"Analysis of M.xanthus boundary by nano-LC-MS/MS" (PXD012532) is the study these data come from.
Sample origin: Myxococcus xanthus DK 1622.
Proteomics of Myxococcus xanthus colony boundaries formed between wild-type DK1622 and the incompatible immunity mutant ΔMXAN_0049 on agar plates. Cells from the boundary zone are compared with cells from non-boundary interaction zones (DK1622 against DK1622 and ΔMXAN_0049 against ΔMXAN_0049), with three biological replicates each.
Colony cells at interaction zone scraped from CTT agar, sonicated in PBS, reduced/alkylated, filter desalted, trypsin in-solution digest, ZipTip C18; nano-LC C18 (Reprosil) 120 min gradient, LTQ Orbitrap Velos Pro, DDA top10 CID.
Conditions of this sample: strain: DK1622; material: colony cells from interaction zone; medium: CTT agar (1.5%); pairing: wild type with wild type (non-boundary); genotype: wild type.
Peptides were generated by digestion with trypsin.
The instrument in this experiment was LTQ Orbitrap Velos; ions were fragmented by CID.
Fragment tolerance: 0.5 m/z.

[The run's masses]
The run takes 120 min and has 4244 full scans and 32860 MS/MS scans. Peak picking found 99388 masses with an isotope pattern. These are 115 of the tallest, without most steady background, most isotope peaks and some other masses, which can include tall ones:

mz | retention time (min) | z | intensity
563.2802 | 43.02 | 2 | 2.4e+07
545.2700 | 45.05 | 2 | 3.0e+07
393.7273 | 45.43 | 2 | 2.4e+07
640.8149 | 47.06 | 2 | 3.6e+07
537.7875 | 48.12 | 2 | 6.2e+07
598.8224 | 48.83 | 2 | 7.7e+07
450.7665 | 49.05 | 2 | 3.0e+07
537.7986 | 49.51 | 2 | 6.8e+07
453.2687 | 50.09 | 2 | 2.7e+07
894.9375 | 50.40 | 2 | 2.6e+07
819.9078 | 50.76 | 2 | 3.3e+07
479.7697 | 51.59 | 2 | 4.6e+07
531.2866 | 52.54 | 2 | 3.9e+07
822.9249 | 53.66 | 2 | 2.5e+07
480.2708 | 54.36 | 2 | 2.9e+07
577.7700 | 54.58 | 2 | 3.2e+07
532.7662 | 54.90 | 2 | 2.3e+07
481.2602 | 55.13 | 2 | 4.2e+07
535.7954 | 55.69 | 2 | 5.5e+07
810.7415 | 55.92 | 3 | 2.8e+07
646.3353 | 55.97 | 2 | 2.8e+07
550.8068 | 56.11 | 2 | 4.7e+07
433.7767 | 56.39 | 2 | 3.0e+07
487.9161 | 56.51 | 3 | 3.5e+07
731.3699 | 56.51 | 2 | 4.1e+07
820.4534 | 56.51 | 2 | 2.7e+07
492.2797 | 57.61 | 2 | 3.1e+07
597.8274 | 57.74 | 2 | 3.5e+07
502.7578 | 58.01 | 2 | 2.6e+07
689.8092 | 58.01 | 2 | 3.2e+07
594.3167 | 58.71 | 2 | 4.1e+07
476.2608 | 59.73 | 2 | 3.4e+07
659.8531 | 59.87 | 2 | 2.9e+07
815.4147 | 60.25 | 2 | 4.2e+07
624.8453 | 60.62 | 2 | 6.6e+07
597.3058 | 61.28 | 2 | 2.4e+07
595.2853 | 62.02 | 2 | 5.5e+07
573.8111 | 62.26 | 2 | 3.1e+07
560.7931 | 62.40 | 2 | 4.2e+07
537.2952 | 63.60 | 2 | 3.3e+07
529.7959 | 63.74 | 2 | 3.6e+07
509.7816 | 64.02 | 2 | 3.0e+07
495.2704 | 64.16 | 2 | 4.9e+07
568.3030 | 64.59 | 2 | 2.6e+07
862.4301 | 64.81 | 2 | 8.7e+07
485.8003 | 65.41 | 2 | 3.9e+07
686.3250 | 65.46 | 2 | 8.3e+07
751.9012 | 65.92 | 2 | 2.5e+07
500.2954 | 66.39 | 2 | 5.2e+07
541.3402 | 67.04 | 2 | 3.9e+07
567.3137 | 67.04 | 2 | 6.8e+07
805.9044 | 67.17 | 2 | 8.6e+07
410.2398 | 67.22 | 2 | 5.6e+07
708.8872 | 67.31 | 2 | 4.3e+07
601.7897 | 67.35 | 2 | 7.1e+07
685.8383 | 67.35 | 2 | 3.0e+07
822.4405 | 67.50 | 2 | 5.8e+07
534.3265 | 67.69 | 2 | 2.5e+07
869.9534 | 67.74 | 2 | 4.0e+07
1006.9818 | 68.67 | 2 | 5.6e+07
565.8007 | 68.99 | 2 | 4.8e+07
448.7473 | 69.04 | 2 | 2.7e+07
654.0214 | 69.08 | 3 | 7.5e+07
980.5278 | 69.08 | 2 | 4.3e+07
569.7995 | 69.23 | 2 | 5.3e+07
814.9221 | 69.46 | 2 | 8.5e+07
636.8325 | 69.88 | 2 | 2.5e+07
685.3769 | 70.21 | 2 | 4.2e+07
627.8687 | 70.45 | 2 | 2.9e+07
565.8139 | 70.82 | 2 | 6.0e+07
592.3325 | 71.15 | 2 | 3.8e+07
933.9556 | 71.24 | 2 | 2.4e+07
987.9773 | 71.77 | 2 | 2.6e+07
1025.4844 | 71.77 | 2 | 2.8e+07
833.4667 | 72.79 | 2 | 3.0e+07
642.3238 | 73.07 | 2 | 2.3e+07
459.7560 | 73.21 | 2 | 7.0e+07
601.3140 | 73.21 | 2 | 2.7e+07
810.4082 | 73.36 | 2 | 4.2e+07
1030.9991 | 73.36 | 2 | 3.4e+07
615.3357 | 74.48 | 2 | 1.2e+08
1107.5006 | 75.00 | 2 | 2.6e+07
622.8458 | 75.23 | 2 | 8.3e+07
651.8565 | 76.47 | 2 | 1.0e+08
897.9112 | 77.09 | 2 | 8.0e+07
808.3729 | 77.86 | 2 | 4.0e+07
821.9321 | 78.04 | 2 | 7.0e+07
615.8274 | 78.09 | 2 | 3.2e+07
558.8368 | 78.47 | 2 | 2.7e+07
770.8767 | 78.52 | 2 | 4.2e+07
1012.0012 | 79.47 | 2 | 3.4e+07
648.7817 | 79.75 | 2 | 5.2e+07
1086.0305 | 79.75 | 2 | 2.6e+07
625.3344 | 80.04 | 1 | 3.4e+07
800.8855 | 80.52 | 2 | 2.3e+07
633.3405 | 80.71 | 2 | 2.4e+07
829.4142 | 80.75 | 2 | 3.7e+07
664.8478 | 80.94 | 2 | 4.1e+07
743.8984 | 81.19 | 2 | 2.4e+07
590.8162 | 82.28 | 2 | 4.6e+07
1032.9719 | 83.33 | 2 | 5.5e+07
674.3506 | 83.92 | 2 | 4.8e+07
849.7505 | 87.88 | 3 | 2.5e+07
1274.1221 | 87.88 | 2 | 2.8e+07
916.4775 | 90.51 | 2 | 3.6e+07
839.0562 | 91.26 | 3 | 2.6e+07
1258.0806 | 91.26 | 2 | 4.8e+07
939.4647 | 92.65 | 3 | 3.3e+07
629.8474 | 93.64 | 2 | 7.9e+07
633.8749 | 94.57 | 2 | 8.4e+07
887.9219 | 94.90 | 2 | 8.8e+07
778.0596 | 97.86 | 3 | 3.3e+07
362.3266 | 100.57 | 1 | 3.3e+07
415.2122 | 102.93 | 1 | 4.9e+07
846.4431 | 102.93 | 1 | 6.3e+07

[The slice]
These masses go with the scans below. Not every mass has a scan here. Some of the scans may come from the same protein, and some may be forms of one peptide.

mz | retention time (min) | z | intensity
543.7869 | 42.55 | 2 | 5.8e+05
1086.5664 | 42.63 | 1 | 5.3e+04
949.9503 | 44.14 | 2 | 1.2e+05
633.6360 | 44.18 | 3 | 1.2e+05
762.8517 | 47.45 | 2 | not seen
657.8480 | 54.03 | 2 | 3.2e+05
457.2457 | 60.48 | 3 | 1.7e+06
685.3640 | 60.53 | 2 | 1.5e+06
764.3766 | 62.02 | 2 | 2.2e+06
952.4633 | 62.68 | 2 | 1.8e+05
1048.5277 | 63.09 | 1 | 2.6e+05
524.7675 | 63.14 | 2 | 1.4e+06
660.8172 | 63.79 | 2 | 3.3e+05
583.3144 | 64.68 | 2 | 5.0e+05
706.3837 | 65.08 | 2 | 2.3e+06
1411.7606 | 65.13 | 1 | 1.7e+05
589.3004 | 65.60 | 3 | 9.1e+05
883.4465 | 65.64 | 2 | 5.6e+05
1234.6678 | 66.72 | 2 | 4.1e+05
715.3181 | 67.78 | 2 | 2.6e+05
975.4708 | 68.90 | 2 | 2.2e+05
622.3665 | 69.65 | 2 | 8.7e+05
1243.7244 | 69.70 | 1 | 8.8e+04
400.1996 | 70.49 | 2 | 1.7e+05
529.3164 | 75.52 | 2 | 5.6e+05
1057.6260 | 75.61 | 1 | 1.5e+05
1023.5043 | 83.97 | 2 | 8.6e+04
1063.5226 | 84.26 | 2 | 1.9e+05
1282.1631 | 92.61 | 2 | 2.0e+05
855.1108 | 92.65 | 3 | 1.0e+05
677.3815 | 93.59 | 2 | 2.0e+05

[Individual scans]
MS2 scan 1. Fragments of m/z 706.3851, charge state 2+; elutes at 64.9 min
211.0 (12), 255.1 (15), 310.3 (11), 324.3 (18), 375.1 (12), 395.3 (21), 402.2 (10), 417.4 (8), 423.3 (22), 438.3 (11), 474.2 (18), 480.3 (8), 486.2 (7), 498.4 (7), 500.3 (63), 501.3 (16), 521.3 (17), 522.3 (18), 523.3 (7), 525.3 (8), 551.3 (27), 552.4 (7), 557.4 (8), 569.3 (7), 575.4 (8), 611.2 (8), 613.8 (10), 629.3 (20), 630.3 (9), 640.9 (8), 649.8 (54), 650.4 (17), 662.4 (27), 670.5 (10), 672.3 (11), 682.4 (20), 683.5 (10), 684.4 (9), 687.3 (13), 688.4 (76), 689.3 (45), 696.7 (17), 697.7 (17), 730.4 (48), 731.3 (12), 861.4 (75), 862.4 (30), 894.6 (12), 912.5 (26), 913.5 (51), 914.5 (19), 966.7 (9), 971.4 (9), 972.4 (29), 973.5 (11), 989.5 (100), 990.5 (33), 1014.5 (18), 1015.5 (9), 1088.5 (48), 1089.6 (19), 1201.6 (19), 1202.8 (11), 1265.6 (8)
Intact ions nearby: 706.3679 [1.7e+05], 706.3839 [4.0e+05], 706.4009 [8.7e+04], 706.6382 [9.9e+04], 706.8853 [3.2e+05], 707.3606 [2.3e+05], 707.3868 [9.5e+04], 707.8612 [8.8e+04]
Possible sequences:
#1 LPLVQMTEPNAAK, 0.99
Protein: 4-hydroxy-tetrahydrodipicolinate synthase (dapA, Q1CZV8)
Ion assignments:
211.0 b2
324.3 b3
395.3 a4
423.3 b4
486.2 y9-H2O++
500.3 y5
501.3 y5 isotope
551.3 b5
552.4 b5 isotope
629.3 y6
630.3 y6 isotope
640.9 y12-H2O++
649.8 y12++
682.4 b6
683.5 b6 isotope
730.4 y7
731.3 y7 isotope
861.4 y8
862.4 y8 isotope
912.5 b8
971.4 y9-H2O
972.4 y9-NH3
973.5 y9-NH3 isotope
989.5 y9
990.5 y9 isotope
1088.5 y10
1089.6 y10 isotope
1201.6 y11
1265.6 b12

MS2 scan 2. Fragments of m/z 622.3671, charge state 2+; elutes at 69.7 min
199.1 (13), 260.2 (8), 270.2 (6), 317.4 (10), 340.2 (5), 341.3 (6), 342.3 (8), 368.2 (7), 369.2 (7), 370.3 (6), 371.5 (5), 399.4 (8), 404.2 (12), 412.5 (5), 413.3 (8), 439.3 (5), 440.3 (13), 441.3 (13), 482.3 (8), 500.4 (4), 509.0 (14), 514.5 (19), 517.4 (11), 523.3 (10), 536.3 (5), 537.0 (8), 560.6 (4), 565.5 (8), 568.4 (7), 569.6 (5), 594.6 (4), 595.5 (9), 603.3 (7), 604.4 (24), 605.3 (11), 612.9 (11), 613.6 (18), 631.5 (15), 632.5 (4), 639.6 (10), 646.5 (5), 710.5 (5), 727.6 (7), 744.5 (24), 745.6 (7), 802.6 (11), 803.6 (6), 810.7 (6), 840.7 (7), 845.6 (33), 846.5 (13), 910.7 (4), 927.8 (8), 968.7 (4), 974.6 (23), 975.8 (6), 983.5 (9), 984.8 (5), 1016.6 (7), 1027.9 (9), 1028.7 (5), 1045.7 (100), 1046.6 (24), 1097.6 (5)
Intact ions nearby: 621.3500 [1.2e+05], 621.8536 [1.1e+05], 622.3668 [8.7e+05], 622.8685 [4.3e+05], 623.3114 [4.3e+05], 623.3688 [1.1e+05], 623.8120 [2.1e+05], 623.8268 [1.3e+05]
Possible sequences:
#1 VVAETLNLSGLK, 0.99
Protein: oxoglutarate dehydrogenase (succinyl-transferring) (sucA, Q1CZK3)
Ion assignments:
199.1 b2
260.2 y2
270.2 b3
317.4 y3
399.4 b4
404.2 y4
482.3 b5-H2O
514.5 y10-H2O++
517.4 y5
523.3 y10++
613.6 precursor-H2O++
631.5 y6
632.5 y6 isotope
744.5 y7
745.6 y7 isotope
840.7 b8
845.6 y8
846.5 y8 isotope
974.6 y9
975.8 y9 isotope
1045.7 y10
1046.6 y10 isotope
1097.6 b11

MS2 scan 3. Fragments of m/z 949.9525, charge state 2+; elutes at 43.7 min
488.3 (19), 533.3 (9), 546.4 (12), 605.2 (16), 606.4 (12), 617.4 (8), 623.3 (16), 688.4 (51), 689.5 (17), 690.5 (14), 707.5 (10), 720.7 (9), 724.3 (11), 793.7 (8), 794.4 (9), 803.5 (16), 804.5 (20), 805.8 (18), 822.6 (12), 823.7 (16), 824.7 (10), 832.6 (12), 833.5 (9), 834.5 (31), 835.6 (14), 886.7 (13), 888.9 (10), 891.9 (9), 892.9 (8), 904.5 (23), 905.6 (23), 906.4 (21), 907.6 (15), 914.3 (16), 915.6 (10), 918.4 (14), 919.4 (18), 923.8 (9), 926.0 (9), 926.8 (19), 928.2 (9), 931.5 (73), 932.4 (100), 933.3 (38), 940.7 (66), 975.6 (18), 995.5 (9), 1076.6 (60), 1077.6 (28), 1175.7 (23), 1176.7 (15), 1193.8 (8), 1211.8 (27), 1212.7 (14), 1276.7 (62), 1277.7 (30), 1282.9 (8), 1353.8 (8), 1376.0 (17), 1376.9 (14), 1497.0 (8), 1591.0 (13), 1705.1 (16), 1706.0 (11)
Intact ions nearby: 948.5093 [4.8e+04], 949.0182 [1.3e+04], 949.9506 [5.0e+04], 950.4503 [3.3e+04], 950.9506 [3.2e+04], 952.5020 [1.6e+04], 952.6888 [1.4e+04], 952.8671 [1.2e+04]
Possible sequences:
#1 HGNNTVTVTATDAAGNEAR, 0.99
Protein: Kelch motif/HYR domain protein (MXAN_6245, Q1CYZ9)
Ion assignments:
488.3 y10++
546.4 y5
617.4 y6
623.3 b6
688.4 y7
689.5 y7 isotope
724.3 b7
803.5 y8
904.5 y9
940.7 precursor-H2O++
975.6 y10
995.5 b10
1076.6 y11
1077.6 y11 isotope
1175.7 y12
1176.7 y12 isotope
1211.8 b12
1212.7 b12 isotope
1276.7 y13
1277.7 y13 isotope
1353.8 b14

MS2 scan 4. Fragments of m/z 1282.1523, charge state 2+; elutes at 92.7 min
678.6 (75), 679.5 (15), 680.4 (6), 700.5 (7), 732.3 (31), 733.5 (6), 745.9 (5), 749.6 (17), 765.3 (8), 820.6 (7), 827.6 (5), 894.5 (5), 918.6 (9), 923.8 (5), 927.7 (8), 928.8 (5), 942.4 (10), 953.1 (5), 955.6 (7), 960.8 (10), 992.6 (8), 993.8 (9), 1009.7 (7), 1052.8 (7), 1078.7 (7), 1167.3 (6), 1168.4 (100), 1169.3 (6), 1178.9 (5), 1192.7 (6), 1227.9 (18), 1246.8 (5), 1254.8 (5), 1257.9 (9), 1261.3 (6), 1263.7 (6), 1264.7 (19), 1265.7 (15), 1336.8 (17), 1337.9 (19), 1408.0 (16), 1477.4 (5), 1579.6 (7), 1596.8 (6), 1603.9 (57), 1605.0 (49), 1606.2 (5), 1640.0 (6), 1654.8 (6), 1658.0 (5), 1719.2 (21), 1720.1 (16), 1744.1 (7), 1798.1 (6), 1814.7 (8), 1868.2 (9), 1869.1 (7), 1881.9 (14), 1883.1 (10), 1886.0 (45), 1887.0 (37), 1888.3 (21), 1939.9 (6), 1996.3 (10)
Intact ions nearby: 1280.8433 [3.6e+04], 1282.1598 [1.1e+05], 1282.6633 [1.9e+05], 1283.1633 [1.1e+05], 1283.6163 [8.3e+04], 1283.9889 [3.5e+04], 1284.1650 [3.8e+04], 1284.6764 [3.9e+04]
Possible sequences:
#1 EVPGADLYDPVAGTWTAAAPPLVPR, 0.90
Protein: Kelch motif/HYR domain protein (MXAN_6245, Q1CYZ9)
Ion assignments:
678.6 y6
679.5 y6 isotope
749.6 y7
820.6 y8
827.6 b8-H2O
942.4 b9-H2O
960.8 b9
992.6 y10
1168.4 y23++
1178.9 y11
1227.9 b12
1336.8 y13
1408.0 y14
1603.9 y16
1605.0 y16 isotope
1654.8 b16-H2O
1719.2 y17
1720.1 y17 isotope
1744.1 b17
1868.2 b19-H2O
1869.1 b19-H2O isotope
1881.9 y18
1883.1 y18 isotope
1886.0 b19
1887.0 b19 isotope

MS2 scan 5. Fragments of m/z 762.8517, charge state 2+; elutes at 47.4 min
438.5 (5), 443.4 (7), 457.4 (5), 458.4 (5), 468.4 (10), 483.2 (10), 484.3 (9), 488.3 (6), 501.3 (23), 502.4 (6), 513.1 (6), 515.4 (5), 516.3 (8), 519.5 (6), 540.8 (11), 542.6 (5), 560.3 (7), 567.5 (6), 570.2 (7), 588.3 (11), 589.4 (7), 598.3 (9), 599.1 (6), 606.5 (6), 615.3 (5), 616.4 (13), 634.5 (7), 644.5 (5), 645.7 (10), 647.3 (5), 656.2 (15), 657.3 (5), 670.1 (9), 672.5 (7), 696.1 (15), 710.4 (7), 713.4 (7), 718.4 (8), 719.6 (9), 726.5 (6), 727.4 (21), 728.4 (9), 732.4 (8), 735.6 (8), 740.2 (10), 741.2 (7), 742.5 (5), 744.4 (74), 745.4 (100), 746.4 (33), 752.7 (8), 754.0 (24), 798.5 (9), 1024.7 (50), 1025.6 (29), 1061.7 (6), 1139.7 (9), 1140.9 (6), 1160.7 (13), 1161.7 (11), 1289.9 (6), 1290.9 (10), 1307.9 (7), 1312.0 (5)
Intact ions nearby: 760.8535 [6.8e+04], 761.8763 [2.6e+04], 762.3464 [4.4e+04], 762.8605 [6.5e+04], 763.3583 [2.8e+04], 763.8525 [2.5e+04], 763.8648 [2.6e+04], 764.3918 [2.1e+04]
Possible sequences:
#1 VNGDDPEAC[Carbamidomethyl]VHIAK, 0.90
Protein: oxoglutarate dehydrogenase (succinyl-transferring) (sucA, Q1CZK3)
Ion assignments:
468.4 y4
483.2 b5-H2O
501.3 b5
502.4 b5 isotope
567.5 y5
598.3 b6
713.4 y13++
727.4 b7 or y6
754.0 precursor-H2O++
798.5 b8 or y7
1024.7 y9
1025.6 y9 isotope
1139.7 y10
1140.9 y10 isotope

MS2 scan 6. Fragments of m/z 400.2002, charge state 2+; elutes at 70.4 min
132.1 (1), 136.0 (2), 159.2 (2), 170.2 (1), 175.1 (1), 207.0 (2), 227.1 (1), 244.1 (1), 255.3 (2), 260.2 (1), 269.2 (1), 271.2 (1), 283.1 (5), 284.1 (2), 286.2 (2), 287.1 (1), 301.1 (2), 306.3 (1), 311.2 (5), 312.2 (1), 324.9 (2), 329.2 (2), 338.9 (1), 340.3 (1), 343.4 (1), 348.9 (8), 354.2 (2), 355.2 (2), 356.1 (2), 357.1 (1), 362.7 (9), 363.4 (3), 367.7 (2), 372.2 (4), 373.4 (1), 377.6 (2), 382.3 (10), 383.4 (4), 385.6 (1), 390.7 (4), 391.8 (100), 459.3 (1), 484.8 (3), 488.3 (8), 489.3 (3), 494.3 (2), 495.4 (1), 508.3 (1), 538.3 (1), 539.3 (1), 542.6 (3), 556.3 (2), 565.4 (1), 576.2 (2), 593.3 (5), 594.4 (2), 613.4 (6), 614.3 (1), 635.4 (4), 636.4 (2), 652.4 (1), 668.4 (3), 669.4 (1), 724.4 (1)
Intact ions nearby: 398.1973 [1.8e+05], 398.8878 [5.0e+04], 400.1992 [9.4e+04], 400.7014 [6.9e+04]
Possible sequences:
#1 WGLHVMG, 0.98
Protein: 4-hydroxy-tetrahydrodipicolinate synthase (dapA, Q1CZV8)
Ion assignments:
207.0 y2
362.7 b6++
494.3 b4
593.3 b5
594.4 b5 isotope
613.4 y6
614.3 y6 isotope

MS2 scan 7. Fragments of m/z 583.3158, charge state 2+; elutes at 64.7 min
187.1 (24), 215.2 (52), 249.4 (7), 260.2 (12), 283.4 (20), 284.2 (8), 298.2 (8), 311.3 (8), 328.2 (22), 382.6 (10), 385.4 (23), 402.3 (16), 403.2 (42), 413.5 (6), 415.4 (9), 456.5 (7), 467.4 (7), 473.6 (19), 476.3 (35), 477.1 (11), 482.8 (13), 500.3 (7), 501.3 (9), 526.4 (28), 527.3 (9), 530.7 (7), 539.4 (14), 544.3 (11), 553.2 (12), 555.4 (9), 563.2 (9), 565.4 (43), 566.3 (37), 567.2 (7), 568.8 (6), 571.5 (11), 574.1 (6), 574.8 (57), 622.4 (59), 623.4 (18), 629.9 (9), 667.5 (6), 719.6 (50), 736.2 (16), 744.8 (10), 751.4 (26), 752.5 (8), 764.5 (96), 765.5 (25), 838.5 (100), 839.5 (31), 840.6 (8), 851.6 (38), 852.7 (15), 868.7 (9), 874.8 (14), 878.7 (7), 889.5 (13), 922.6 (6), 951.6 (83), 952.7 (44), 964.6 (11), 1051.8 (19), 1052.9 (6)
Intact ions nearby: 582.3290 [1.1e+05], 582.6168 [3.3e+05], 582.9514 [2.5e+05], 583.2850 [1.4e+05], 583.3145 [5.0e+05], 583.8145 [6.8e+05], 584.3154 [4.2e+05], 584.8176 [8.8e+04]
Possible sequences:
#1 TLLSEGYNIR, 0.99
Protein: oxoglutarate dehydrogenase (succinyl-transferring) (sucA, Q1CZK3)
Ion assignments:
187.1 a2
215.2 b2
311.3 b3-NH3
328.2 b3
402.3 y3
415.4 b4
467.4 y8-H2O++
476.3 y8++
526.4 b5-H2O
527.3 b5-H2O isotope
544.3 b5
565.4 y4
622.4 y5
623.4 y5 isotope
751.4 y6
752.5 y6 isotope
764.5 b7
765.5 b7 isotope
838.5 y7
839.5 y7 isotope
878.7 b8
951.6 y8
952.7 y8 isotope

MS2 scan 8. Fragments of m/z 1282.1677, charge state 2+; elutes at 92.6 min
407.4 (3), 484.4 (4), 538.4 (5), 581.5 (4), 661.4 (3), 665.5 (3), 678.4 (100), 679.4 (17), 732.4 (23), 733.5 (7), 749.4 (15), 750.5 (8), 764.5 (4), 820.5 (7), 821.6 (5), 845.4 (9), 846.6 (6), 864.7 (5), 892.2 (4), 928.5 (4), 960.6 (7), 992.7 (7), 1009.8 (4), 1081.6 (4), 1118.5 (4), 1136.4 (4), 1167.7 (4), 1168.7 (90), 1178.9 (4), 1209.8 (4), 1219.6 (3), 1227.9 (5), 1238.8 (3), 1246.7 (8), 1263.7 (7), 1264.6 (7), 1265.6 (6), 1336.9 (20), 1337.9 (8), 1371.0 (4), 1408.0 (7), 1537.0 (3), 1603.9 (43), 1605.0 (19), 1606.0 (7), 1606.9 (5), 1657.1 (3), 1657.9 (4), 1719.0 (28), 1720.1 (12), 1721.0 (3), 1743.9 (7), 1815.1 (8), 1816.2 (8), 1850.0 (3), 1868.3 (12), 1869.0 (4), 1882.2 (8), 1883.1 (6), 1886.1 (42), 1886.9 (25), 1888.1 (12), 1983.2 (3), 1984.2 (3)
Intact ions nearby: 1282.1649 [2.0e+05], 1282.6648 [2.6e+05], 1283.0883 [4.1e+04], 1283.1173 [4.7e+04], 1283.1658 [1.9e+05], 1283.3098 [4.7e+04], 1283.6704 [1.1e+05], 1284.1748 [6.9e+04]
The same precursor as scan 4 and at about the same time. Shared peaks include scan 4's y8, y10, y11, y13, y14, y16, y17 and y18.
Possible sequences:
#1 EVPGADLYDPVAGTWTAAAPPLVPR, 0.99
Protein: Kelch motif/HYR domain protein (MXAN_6245, Q1CYZ9)
Ion assignments:
484.4 y4
581.5 y5
661.4 y6-NH3
678.4 y6
679.4 y6 isotope
732.4 y7-NH3
733.5 y7-NH3 isotope
749.4 y7
750.5 y7 isotope
820.5 y8
845.4 b8
846.6 b8 isotope
960.6 b9
992.7 y10
1178.9 y11
1209.8 b12-H2O
1227.9 b12
1336.9 y13
1337.9 y13 isotope
1408.0 y14
1603.9 y16
1605.0 y16 isotope
1719.0 y17
1720.1 y17 isotope
1743.9 b17
1815.1 b18
1816.2 b18 isotope
1882.2 y18
1883.1 y18 isotope
1886.1 b19
1983.2 b20
1984.2 b20 isotope

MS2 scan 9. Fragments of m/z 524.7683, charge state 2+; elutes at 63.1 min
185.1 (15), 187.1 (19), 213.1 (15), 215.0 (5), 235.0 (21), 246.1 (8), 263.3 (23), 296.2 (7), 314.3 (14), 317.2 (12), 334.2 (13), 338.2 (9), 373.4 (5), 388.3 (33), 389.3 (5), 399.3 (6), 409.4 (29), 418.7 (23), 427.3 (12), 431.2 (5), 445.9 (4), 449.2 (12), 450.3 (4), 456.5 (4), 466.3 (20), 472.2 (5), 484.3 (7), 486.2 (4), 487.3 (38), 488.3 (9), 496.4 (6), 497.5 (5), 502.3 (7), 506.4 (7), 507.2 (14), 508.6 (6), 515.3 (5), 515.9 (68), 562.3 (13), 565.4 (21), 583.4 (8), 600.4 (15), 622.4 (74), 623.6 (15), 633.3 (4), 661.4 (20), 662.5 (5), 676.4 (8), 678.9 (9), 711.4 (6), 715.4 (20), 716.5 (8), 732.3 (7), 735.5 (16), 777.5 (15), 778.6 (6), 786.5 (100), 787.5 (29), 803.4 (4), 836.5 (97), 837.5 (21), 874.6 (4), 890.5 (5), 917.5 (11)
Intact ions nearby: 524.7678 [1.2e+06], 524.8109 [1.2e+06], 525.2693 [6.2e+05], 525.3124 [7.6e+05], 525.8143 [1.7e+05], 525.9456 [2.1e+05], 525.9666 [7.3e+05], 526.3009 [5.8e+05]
Possible sequences:
#1 MMADLVAAAR, 0.99
Protein: 4-hydroxy-tetrahydrodipicolinate synthase (dapA, Q1CZV8)
Ion assignments:
235.0 a2
246.1 y2 or b2-NH3
263.3 b2
317.2 y3
334.2 b3
388.3 y4
389.3 y4 isotope
431.2 b4-H2O
449.2 b4
450.3 b4 isotope
487.3 y5
488.3 y5 isotope
515.9 precursor-H2O++
562.3 b5
583.4 y6-NH3
600.4 y6
661.4 b6
662.5 b6 isotope
715.4 y7
716.5 y7 isotope
732.3 b7
786.5 y8
787.5 y8 isotope
803.4 b8
874.6 b9
917.5 y9

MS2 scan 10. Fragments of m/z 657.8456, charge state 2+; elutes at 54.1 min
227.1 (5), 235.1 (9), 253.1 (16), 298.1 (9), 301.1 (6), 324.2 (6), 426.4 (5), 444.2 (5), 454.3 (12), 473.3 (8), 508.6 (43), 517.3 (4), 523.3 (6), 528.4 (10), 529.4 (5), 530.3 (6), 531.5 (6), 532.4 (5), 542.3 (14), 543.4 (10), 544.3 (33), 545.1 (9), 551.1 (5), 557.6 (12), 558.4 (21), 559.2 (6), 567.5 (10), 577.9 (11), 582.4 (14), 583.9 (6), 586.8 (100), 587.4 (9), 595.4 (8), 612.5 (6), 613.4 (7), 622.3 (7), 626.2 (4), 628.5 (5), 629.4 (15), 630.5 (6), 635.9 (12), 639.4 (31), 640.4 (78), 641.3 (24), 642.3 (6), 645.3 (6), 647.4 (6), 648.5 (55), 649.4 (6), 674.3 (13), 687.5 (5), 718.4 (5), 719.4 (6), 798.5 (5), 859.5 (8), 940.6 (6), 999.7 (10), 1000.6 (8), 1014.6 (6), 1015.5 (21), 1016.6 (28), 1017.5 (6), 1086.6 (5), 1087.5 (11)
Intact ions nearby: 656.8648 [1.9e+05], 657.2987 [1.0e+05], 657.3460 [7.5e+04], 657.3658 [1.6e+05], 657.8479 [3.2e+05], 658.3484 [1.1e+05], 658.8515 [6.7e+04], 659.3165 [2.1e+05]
Possible sequences:
#1 HYATATLLPDGR, 0.90
Protein: Kelch motif/HYR domain protein (MXAN_6245, Q1CYZ9)
Ion assignments:
301.1 b2
444.2 y4
473.3 b4
542.3 b10++
544.3 b5
645.3 b6
648.5 precursor-H2O++
940.6 a9
1014.6 y10

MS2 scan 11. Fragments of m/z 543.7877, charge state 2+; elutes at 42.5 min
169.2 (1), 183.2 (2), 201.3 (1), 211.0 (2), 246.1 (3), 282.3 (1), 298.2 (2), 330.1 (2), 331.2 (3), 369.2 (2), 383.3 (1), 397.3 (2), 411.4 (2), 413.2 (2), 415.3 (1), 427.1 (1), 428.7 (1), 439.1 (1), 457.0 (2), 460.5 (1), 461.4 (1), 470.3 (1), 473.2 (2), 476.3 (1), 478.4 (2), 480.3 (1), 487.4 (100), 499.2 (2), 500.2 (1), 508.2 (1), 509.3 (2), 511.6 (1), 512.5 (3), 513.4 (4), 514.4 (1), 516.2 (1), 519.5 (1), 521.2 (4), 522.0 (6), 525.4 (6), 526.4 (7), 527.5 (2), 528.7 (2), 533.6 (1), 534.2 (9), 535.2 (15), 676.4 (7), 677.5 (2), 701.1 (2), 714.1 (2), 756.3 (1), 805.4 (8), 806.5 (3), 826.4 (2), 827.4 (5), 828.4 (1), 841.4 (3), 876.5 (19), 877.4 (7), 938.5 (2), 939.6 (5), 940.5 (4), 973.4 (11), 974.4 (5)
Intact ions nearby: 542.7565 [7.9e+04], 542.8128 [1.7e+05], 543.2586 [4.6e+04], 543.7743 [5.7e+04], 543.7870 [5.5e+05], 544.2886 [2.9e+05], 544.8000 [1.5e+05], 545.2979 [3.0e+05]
Possible sequences:
#1 IPAEESEAIK, 0.99
Protein: oxoglutarate dehydrogenase (succinyl-transferring) (sucA, Q1CZK3)
Ion assignments:
211.0 b2
331.2 y3
487.4 y9++
676.4 y6
677.5 y6 isotope
805.4 y7
806.5 y7 isotope
827.4 b8
828.4 b8 isotope
876.5 y8
877.4 y8 isotope
973.4 y9
974.4 y9 isotope

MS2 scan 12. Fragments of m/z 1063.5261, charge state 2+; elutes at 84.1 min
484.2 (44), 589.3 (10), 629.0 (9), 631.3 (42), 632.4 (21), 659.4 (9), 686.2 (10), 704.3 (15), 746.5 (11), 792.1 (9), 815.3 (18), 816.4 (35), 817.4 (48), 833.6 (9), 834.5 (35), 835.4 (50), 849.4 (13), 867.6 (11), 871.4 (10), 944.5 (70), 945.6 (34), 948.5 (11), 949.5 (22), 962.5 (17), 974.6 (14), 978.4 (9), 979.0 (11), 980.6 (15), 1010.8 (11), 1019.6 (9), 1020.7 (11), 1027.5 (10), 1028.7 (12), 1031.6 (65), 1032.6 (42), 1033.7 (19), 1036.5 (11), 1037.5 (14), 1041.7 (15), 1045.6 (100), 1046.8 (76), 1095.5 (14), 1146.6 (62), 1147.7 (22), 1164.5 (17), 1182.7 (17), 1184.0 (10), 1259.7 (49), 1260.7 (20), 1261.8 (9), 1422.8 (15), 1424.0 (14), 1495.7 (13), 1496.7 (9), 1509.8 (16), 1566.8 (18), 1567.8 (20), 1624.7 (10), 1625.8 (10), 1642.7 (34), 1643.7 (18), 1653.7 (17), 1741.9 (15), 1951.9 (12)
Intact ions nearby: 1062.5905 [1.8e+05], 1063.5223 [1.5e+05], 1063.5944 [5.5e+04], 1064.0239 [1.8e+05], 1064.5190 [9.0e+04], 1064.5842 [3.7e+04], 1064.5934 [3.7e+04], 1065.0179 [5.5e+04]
Possible sequences:
#1 GISGASSGSYLDSPTDFPLVR, 0.99
Protein: Kelch motif/HYR domain protein (MXAN_6245, Q1CYZ9)
Ion assignments:
484.2 y4
589.3 a8
631.3 y5
632.4 y5 isotope
686.2 b9-H2O
704.3 b9
746.5 y6
849.4 b10-H2O
871.4 y16++
944.5 y8
945.6 y8 isotope
962.5 b11-H2O
980.6 b11
1031.6 y9
1032.6 y9 isotope
1095.5 b12
1146.6 y10
1147.7 y10 isotope
1164.5 b13-H2O
1182.7 b13
1259.7 y11
1260.7 y11 isotope
1422.8 y12
1424.0 y12 isotope
1495.7 b16
1496.7 b16 isotope
1509.8 y13
1566.8 y14
1567.8 y14 isotope
1624.7 b17-H2O
1625.8 b17-H2O isotope
1642.7 b17
1643.7 b17 isotope
1653.7 y15
1951.9 b20

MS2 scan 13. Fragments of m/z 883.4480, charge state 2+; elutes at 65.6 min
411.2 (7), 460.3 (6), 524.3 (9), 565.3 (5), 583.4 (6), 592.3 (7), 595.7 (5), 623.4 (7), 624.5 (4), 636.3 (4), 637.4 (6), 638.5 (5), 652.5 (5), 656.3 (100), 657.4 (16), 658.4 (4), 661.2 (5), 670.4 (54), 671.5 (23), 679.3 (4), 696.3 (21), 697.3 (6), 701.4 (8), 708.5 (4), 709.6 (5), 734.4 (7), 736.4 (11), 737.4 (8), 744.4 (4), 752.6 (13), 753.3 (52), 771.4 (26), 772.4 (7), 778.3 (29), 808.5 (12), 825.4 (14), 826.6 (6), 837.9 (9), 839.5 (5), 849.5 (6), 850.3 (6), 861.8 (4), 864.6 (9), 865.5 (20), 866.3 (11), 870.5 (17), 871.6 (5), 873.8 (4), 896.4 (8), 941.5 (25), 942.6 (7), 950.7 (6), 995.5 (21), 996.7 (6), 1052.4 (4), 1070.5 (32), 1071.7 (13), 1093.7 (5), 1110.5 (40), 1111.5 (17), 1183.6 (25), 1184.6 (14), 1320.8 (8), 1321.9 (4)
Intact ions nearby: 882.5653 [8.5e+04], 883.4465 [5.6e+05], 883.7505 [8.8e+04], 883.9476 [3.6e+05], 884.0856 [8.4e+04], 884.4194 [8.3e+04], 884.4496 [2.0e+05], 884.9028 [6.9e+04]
Possible sequences:
#1 FNPSHLEAVDPVVEGR, 0.99
Protein: oxoglutarate dehydrogenase (succinyl-transferring) (sucA, Q1CZK3)
Ion assignments:
460.3 y4
565.3 b5-H2O
592.3 y11++
656.3 y6
657.4 y6 isotope
679.3 b6-NH3
696.3 b6
697.3 b6 isotope
753.3 y14++ or y7-H2O
771.4 y7
772.4 y7 isotope
808.5 b7-NH3
825.4 b7
826.6 b7 isotope
870.5 y8
871.6 y8 isotope
896.4 b8
941.5 y9
942.6 y9 isotope
995.5 b9
1052.4 y10-H2O
1070.5 y10
1071.7 y10 isotope
1110.5 b10
1111.5 b10 isotope
1183.6 y11
1184.6 y11 isotope
1320.8 y12
1321.9 y12 isotope

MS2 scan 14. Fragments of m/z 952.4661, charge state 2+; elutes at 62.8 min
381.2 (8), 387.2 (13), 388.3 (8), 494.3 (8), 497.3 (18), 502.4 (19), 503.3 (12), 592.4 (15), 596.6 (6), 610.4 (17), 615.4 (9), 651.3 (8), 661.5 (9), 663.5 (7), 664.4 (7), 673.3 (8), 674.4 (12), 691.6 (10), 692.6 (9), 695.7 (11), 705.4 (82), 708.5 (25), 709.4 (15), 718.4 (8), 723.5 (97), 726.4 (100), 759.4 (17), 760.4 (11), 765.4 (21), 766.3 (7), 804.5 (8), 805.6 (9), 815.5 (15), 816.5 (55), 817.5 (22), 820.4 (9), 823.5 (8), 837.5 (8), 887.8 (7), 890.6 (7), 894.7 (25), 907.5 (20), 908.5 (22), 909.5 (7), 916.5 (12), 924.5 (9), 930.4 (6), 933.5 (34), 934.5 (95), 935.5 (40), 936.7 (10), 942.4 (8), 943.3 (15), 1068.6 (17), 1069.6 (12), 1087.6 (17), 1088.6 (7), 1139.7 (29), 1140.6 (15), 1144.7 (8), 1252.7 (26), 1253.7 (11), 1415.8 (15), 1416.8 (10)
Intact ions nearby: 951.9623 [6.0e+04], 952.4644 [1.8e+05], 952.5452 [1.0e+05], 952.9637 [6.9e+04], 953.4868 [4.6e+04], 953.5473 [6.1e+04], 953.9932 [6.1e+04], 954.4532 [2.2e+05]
Possible sequences:
#1 DASTLYIADHGPSGETLR via the M+1 peak, 0.99
Protein: Dehydrogenase, glucose/sorbosone family (MXAN_6745, Q1CXL1)
Ion assignments:
651.3 b6
708.5 y13++
759.4 y7
815.5 y15++
816.5 y8
894.7 y17++
943.3 precursor-H2O++
1068.6 y10
1087.6 b10
1088.6 b10 isotope
1139.7 y11
1140.6 y11 isotope
1144.7 b11
1252.7 y12
1253.7 y12 isotope
1415.8 y13
1416.8 y13 isotope

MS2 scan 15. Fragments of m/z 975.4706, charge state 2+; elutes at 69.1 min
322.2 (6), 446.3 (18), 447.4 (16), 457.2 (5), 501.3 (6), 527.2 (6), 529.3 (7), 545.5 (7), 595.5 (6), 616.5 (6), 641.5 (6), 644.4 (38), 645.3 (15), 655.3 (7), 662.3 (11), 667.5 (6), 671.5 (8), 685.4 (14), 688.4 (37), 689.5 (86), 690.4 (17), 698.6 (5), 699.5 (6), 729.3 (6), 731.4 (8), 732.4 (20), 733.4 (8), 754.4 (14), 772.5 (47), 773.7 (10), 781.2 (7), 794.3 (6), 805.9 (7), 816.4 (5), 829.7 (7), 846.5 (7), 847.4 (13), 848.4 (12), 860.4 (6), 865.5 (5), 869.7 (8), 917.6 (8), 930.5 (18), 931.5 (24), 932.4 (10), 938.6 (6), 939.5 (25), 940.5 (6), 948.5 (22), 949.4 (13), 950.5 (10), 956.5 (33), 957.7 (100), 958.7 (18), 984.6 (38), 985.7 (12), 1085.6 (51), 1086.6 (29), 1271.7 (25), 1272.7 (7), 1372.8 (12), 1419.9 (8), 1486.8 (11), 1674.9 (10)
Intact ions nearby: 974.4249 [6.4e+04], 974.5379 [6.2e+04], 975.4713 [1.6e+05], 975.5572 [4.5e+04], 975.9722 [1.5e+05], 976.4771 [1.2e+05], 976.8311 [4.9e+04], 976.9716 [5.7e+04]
Possible sequences:
#1 YSAAANTWTPDSPLTQAR, 0.90
Protein: Kelch motif/HYR domain protein (MXAN_6245, Q1CYZ9)
Ion assignments:
322.2 b3
446.3 b5-H2O
457.2 y4-H2O
662.3 b7-NH3
667.5 y6-H2O
685.4 y6
754.4 y7-H2O
772.5 y7
805.9 y15-H2O++
847.4 b8-H2O
865.5 b8
938.6 a9
948.5 b9-H2O
984.6 y9
985.7 y9 isotope
1085.6 y10
1086.6 y10 isotope
1271.7 y11
1272.7 y11 isotope
1372.8 y12
1486.8 y13

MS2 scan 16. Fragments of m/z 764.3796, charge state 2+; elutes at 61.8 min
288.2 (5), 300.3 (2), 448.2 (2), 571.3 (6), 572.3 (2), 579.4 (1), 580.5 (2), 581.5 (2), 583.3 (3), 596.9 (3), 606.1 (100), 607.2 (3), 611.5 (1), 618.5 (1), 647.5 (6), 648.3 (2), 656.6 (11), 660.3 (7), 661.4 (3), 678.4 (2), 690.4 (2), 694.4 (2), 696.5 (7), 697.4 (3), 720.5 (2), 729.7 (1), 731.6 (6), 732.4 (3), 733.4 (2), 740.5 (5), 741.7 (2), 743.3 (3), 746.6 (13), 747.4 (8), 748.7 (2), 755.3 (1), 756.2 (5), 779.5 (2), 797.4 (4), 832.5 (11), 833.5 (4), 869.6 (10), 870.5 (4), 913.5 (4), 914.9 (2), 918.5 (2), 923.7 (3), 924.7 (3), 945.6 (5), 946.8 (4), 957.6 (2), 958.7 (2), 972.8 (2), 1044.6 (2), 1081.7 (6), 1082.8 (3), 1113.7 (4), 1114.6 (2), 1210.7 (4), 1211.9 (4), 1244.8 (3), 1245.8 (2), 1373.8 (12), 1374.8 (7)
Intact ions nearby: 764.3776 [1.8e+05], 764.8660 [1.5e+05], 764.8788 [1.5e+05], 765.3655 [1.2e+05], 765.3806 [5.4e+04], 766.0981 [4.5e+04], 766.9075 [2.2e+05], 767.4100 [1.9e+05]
Possible sequences:
#1 DTTPPALTC[Carbamidomethyl]PADIR, 0.99
Protein: Kelch motif/HYR domain protein (MXAN_6245, Q1CYZ9)
Ion assignments:
288.2 y2
571.3 y5
572.3 y5 isotope
583.3 b6
606.1 y11++
656.6 y12++
678.4 b7-H2O
696.5 b7
697.4 b7 isotope
779.5 b8-H2O
797.4 b8
832.5 y7
833.5 y7 isotope
945.6 y8
1113.7 y10
1114.6 y10 isotope
1210.7 y11

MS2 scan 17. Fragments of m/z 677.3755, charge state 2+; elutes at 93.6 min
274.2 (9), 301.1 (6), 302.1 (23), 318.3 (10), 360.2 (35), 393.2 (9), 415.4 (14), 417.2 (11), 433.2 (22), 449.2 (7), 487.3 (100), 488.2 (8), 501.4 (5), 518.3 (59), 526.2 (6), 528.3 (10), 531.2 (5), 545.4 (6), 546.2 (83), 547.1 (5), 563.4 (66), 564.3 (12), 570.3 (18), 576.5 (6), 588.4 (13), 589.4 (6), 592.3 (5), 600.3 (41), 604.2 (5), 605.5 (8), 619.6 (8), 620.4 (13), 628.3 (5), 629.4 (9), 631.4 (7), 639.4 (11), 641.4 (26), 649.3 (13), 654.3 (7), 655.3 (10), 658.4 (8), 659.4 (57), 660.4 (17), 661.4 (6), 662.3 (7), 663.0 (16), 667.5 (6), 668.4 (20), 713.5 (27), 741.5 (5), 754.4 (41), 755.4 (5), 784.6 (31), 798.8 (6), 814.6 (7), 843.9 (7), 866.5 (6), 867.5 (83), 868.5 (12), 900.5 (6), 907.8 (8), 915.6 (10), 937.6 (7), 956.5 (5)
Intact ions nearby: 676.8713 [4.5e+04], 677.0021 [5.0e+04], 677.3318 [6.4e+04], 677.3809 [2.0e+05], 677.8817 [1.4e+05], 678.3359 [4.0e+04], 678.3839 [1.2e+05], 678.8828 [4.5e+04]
Possible sequences:
#1 IDPLMALLPTNR, 0.90
Protein: Kelch motif/HYR domain protein (MXAN_6245, Q1CYZ9)
Ion assignments:
393.2 y7++
487.3 y4
488.2 y4 isotope
563.4 y10++
570.3 b5
600.3 y5
641.4 b6
668.4 precursor-H2O++
713.5 y6
754.4 b7
755.4 b7 isotope
784.6 y7
867.5 b8
868.5 b8 isotope
915.6 y8

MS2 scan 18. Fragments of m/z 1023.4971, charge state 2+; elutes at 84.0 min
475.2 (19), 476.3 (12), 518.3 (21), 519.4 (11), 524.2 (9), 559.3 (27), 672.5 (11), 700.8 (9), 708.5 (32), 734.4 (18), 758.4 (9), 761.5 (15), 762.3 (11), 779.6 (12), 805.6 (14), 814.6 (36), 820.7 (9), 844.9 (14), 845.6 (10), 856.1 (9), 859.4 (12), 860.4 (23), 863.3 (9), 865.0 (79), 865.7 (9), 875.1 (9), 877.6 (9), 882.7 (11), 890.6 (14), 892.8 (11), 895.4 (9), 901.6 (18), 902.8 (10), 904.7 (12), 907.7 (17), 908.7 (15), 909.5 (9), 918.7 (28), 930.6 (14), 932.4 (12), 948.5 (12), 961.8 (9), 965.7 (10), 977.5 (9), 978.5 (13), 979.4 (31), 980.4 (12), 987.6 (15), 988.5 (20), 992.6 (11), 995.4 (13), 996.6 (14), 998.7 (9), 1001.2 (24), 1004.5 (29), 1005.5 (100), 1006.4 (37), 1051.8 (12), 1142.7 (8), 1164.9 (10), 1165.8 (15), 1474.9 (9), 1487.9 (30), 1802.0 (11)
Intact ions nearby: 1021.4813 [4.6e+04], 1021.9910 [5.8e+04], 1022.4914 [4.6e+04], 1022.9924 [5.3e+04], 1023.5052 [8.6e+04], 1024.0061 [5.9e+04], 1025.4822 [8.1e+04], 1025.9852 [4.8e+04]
Possible sequences:
#1 DAMPPGGAAIYTGTAIPEWK, 0.90
Protein: Dehydrogenase, glucose/sorbosone family (MXAN_6745, Q1CXL1)
Ion assignments:
559.3 y4
672.5 y5
865.0 y17++
901.6 y8
902.8 y8 isotope
930.6 y18++
1165.8 y10
1487.9 b16

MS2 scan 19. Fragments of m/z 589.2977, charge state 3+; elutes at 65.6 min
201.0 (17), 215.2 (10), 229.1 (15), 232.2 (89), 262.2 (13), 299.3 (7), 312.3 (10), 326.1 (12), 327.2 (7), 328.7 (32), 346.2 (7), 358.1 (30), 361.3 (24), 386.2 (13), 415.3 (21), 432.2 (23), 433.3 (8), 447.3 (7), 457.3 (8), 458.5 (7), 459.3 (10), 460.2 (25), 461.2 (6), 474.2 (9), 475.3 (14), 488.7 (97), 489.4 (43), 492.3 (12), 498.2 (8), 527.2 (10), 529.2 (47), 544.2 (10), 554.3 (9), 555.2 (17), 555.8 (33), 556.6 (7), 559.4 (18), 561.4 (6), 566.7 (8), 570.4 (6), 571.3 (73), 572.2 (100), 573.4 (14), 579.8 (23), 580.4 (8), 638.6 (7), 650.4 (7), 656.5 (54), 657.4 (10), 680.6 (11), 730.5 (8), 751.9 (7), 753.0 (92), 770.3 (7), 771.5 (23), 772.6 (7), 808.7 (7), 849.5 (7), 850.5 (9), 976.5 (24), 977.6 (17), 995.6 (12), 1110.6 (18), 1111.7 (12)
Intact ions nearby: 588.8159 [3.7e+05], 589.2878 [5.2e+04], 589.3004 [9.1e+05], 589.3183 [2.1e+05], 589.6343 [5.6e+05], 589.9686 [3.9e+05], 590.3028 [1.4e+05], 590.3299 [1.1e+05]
The same neutral mass as scan 13, at another charge and at about the same time. The peaks in common include scan 13's b9, b10, y6 and y7.
Possible sequences:
#1 FNPSHLEAVDPVVEGR, 0.90
Protein: oxoglutarate dehydrogenase (succinyl-transferring) (sucA, Q1CZK3)
Ion assignments:
232.2 y2
262.2 b2
328.7 y6++
361.3 y3
489.4 b9-H2O++
498.2 b9++
555.8 b10++
559.4 y5
638.6 y6-H2O
656.5 y6
657.4 y6 isotope
753.0 y14++
771.5 y7
772.6 y7 isotope
995.6 b9
1110.6 b10
1111.7 b10 isotope

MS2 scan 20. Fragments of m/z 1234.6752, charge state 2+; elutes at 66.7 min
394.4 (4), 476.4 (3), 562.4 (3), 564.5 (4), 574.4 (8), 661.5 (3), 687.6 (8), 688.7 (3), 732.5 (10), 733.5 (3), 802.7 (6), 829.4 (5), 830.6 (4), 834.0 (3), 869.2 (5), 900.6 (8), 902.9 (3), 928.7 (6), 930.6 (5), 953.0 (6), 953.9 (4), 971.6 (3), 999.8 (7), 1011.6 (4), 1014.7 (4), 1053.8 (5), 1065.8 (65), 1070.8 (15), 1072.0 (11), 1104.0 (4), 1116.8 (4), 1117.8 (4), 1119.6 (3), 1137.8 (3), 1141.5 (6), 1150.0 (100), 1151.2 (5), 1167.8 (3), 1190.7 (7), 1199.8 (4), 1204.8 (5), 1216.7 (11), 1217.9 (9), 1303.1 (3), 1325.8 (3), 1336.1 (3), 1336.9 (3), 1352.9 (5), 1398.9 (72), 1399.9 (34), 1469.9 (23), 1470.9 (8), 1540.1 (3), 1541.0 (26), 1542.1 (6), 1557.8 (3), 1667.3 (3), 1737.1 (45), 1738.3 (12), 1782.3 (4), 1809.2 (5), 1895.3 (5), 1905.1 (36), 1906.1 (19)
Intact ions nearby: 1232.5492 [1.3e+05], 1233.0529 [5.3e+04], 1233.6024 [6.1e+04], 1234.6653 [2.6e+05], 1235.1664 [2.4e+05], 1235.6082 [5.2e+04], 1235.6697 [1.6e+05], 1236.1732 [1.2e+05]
Possible sequences:
#1 VAPAPQPAPVAAPGQSVQDISLQAR, 0.99
Protein: oxoglutarate dehydrogenase (succinyl-transferring) (sucA, Q1CZK3)
Ion assignments:
564.5 b6
574.4 y5
661.5 b7
687.6 y6
688.7 y6 isotope
732.5 b8
733.5 b8 isotope
802.7 y7
869.2 y17++
900.6 a10
928.7 b10
930.6 y8
999.8 b11
1053.8 b12-NH3
1065.8 y21++
1070.8 b12
1072.0 b12 isotope
1116.8 y10
1117.8 y10 isotope
1150.0 y23++
1167.8 b13
1352.9 b15
1398.9 y13
1399.9 y13 isotope
1469.9 y14
1470.9 y14 isotope
1541.0 y15
1542.1 y15 isotope
1737.1 y17
1738.3 y17 isotope
1895.3 b20
1905.1 y19
1906.1 y19 isotope

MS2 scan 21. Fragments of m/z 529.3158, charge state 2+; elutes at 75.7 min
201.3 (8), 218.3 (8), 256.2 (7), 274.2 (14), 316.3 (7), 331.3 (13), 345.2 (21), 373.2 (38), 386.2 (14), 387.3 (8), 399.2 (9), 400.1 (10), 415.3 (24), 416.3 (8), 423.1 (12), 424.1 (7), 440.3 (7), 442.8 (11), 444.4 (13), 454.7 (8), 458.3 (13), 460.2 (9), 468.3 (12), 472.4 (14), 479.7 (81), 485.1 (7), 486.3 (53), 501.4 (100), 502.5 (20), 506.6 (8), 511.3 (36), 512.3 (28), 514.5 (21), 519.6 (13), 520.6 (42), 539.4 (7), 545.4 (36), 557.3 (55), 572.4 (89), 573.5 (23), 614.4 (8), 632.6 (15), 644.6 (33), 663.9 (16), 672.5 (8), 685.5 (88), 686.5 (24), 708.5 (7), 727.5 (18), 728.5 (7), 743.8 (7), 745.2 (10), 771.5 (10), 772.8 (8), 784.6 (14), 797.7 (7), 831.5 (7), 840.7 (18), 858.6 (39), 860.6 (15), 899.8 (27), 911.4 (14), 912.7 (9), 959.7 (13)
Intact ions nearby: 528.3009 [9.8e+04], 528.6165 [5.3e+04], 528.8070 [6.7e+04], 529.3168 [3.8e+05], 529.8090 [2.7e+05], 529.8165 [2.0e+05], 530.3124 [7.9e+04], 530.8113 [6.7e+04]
Possible sequences:
#1 ASDVLAGLIAK, 0.99
Protein: oxoglutarate dehydrogenase (succinyl-transferring) (sucA, Q1CZK3)
Ion assignments:
201.3 y2-NH3
218.3 y2
256.2 b3-H2O
274.2 b3
331.3 y3
345.2 a4
373.2 b4
444.4 y4
458.3 a5
468.3 b5-H2O
486.3 b5
501.4 y5
502.5 y5 isotope
520.6 precursor-H2O++
539.4 b6-H2O
557.3 b6
572.4 y6
573.5 y6 isotope
614.4 b7
685.5 y7
686.5 y7 isotope
727.5 b8
728.5 b8 isotope
784.6 y8
840.7 b9

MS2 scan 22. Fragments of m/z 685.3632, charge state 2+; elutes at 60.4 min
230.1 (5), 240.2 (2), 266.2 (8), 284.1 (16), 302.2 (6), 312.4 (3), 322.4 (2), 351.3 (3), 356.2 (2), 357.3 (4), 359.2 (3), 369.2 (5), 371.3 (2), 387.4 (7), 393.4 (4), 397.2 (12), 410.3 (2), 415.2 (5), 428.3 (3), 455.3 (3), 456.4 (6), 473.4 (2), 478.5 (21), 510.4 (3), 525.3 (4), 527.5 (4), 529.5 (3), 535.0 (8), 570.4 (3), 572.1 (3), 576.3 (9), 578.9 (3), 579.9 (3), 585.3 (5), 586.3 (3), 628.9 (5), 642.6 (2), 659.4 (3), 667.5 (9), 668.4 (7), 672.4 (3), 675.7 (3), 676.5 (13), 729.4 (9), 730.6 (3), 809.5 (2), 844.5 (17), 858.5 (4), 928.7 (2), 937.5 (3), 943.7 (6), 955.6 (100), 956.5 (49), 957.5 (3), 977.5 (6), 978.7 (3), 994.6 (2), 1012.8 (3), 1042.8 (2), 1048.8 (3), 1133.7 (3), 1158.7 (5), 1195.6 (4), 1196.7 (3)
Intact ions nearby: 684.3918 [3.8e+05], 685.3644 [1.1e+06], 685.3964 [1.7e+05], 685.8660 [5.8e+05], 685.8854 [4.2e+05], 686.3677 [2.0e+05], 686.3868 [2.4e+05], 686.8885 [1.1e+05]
Possible sequences:
#1 LSTLPEGFNVHR, 0.99
Protein: oxoglutarate dehydrogenase (succinyl-transferring) (sucA, Q1CZK3)
Ion assignments:
284.1 b3-H2O
302.2 b3
312.4 y2
387.4 a4
397.2 b4-H2O
415.2 b4
478.5 y8++
525.3 y4
535.0 y9++
576.3 y10-H2O++
672.4 y5
676.5 precursor-H2O++
729.4 y6
730.6 y6 isotope
858.5 y7
937.5 y8-H2O
955.6 y8
956.5 y8 isotope
1195.6 b11
1196.7 b11 isotope

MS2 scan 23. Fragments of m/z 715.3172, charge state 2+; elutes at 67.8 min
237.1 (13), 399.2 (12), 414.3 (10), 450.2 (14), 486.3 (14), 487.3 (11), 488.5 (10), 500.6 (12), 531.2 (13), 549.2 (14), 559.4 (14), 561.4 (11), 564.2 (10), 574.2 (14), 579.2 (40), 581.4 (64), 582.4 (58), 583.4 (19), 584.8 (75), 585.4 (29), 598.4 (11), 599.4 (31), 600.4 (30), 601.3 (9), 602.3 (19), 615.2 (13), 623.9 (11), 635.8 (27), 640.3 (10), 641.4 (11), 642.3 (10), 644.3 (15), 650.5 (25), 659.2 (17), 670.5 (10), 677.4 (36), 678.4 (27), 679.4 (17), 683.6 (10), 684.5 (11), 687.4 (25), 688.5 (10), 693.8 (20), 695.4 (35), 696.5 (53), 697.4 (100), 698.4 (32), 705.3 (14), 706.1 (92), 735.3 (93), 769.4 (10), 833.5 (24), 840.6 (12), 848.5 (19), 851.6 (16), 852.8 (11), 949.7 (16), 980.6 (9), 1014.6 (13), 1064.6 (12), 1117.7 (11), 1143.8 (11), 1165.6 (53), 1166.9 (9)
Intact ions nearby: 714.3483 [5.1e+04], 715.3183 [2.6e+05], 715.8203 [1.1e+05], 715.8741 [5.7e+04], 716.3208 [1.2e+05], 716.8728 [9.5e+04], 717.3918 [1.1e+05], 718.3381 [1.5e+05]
Possible sequences:
#1 TYTDTIGVEYMH, 0.99
Protein: oxoglutarate dehydrogenase (succinyl-transferring) (sucA, Q1CZK3)
Ion assignments:
450.2 y3
564.2 b5-H2O
579.2 y4
677.4 b6-H2O
678.4 y5
695.4 b6
706.1 precursor-H2O++
735.3 y6
833.5 b8-H2O
848.5 y7
851.6 b8
980.6 b9
1064.6 y9
1165.6 y10

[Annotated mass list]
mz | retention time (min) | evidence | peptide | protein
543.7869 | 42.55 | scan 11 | IPAEESEAIK | sucA
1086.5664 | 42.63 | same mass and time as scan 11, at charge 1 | IPAEESEAIK | sucA
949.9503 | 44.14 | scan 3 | HGNNTVTVTATDAAGNEAR | Kelch motif/HYR domain protein (Q1CYZ9)
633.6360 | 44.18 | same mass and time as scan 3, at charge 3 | HGNNTVTVTATDAAGNEAR | Kelch motif/HYR domain protein (Q1CYZ9)
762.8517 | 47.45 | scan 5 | VNGDDPEAC[Carbamidomethyl]VHIAK | sucA
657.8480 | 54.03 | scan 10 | HYATATLLPDGR | Kelch motif/HYR domain protein (Q1CYZ9)
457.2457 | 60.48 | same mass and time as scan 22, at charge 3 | LSTLPEGFNVHR | sucA
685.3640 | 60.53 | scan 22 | LSTLPEGFNVHR | sucA
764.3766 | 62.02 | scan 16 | DTTPPALTC[Carbamidomethyl]PADIR | Kelch motif/HYR domain protein (Q1CYZ9)
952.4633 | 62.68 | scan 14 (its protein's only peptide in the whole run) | DASTLYIADHGPSGETLR via the M+1 peak | Dehydrogenase, glucose/sorbosone family (Q1CXL1) (rests on one peptide)
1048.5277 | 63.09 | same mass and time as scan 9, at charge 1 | MMADLVAAAR | dapA
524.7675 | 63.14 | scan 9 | MMADLVAAAR | dapA
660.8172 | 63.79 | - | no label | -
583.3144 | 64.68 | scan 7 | TLLSEGYNIR | sucA
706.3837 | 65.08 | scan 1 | LPLVQMTEPNAAK | dapA
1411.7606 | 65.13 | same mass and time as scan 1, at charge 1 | LPLVQMTEPNAAK | dapA
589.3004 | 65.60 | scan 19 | FNPSHLEAVDPVVEGR | sucA
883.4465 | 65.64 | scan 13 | FNPSHLEAVDPVVEGR | sucA
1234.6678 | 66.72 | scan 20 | VAPAPQPAPVAAPGQSVQDISLQAR | sucA
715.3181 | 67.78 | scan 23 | TYTDTIGVEYMH | sucA
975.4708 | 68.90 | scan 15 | YSAAANTWTPDSPLTQAR | Kelch motif/HYR domain protein (Q1CYZ9)
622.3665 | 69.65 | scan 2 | VVAETLNLSGLK | sucA
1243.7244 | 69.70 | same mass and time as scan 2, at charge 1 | VVAETLNLSGLK | sucA
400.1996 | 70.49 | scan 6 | WGLHVMG | dapA
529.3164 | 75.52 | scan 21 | ASDVLAGLIAK | sucA
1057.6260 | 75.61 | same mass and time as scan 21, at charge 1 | ASDVLAGLIAK | sucA
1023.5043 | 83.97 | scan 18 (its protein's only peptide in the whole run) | DAMPPGGAAIYTGTAIPEWK | Dehydrogenase, glucose/sorbosone family (Q1CXL1) (rests on one peptide)
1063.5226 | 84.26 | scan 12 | GISGASSGSYLDSPTDFPLVR | Kelch motif/HYR domain protein (Q1CYZ9)
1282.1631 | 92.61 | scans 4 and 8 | EVPGADLYDPVAGTWTAAAPPLVPR | Kelch motif/HYR domain protein (Q1CYZ9)
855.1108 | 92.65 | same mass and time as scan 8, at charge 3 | EVPGADLYDPVAGTWTAAAPPLVPR | Kelch motif/HYR domain protein (Q1CYZ9)
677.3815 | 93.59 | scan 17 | IDPLMALLPTNR | Kelch motif/HYR domain protein (Q1CYZ9)

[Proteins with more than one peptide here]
- Scans 1, 6 and 9: 3 peptides of 4-hydroxy-tetrahydrodipicolinate synthase (dapA, Q1CZV8). These scans cover residues 215-224, 256-262 and 270-282 of its 295 residues.
- Scans 2, 5, 7, 11, 13, 19, 20, 21, 22 and 23: 9 peptides of oxoglutarate dehydrogenase (succinyl-transferring) (sucA, Q1CZK3). These scans cover residues 77-101, 175-186, 335-350, 382-393, 438-451, 513-522, 582-593, 624-633 and 873-883 of its 963 residues.
- Scans 3, 4, 8, 10, 12, 15, 16 and 17: 7 peptides of Kelch motif/HYR domain protein (MXAN_6245, Q1CYZ9). These scans cover residues 450-486, 624-635, 848-865, 974-994, 1218-1231 and 1270-1288 of its 1339 residues.
- Scans 14 and 18: 2 peptides of Dehydrogenase, glucose/sorbosone family (MXAN_6745, Q1CXL1). These scans cover residues 238-255 and 293-312 of its 387 residues.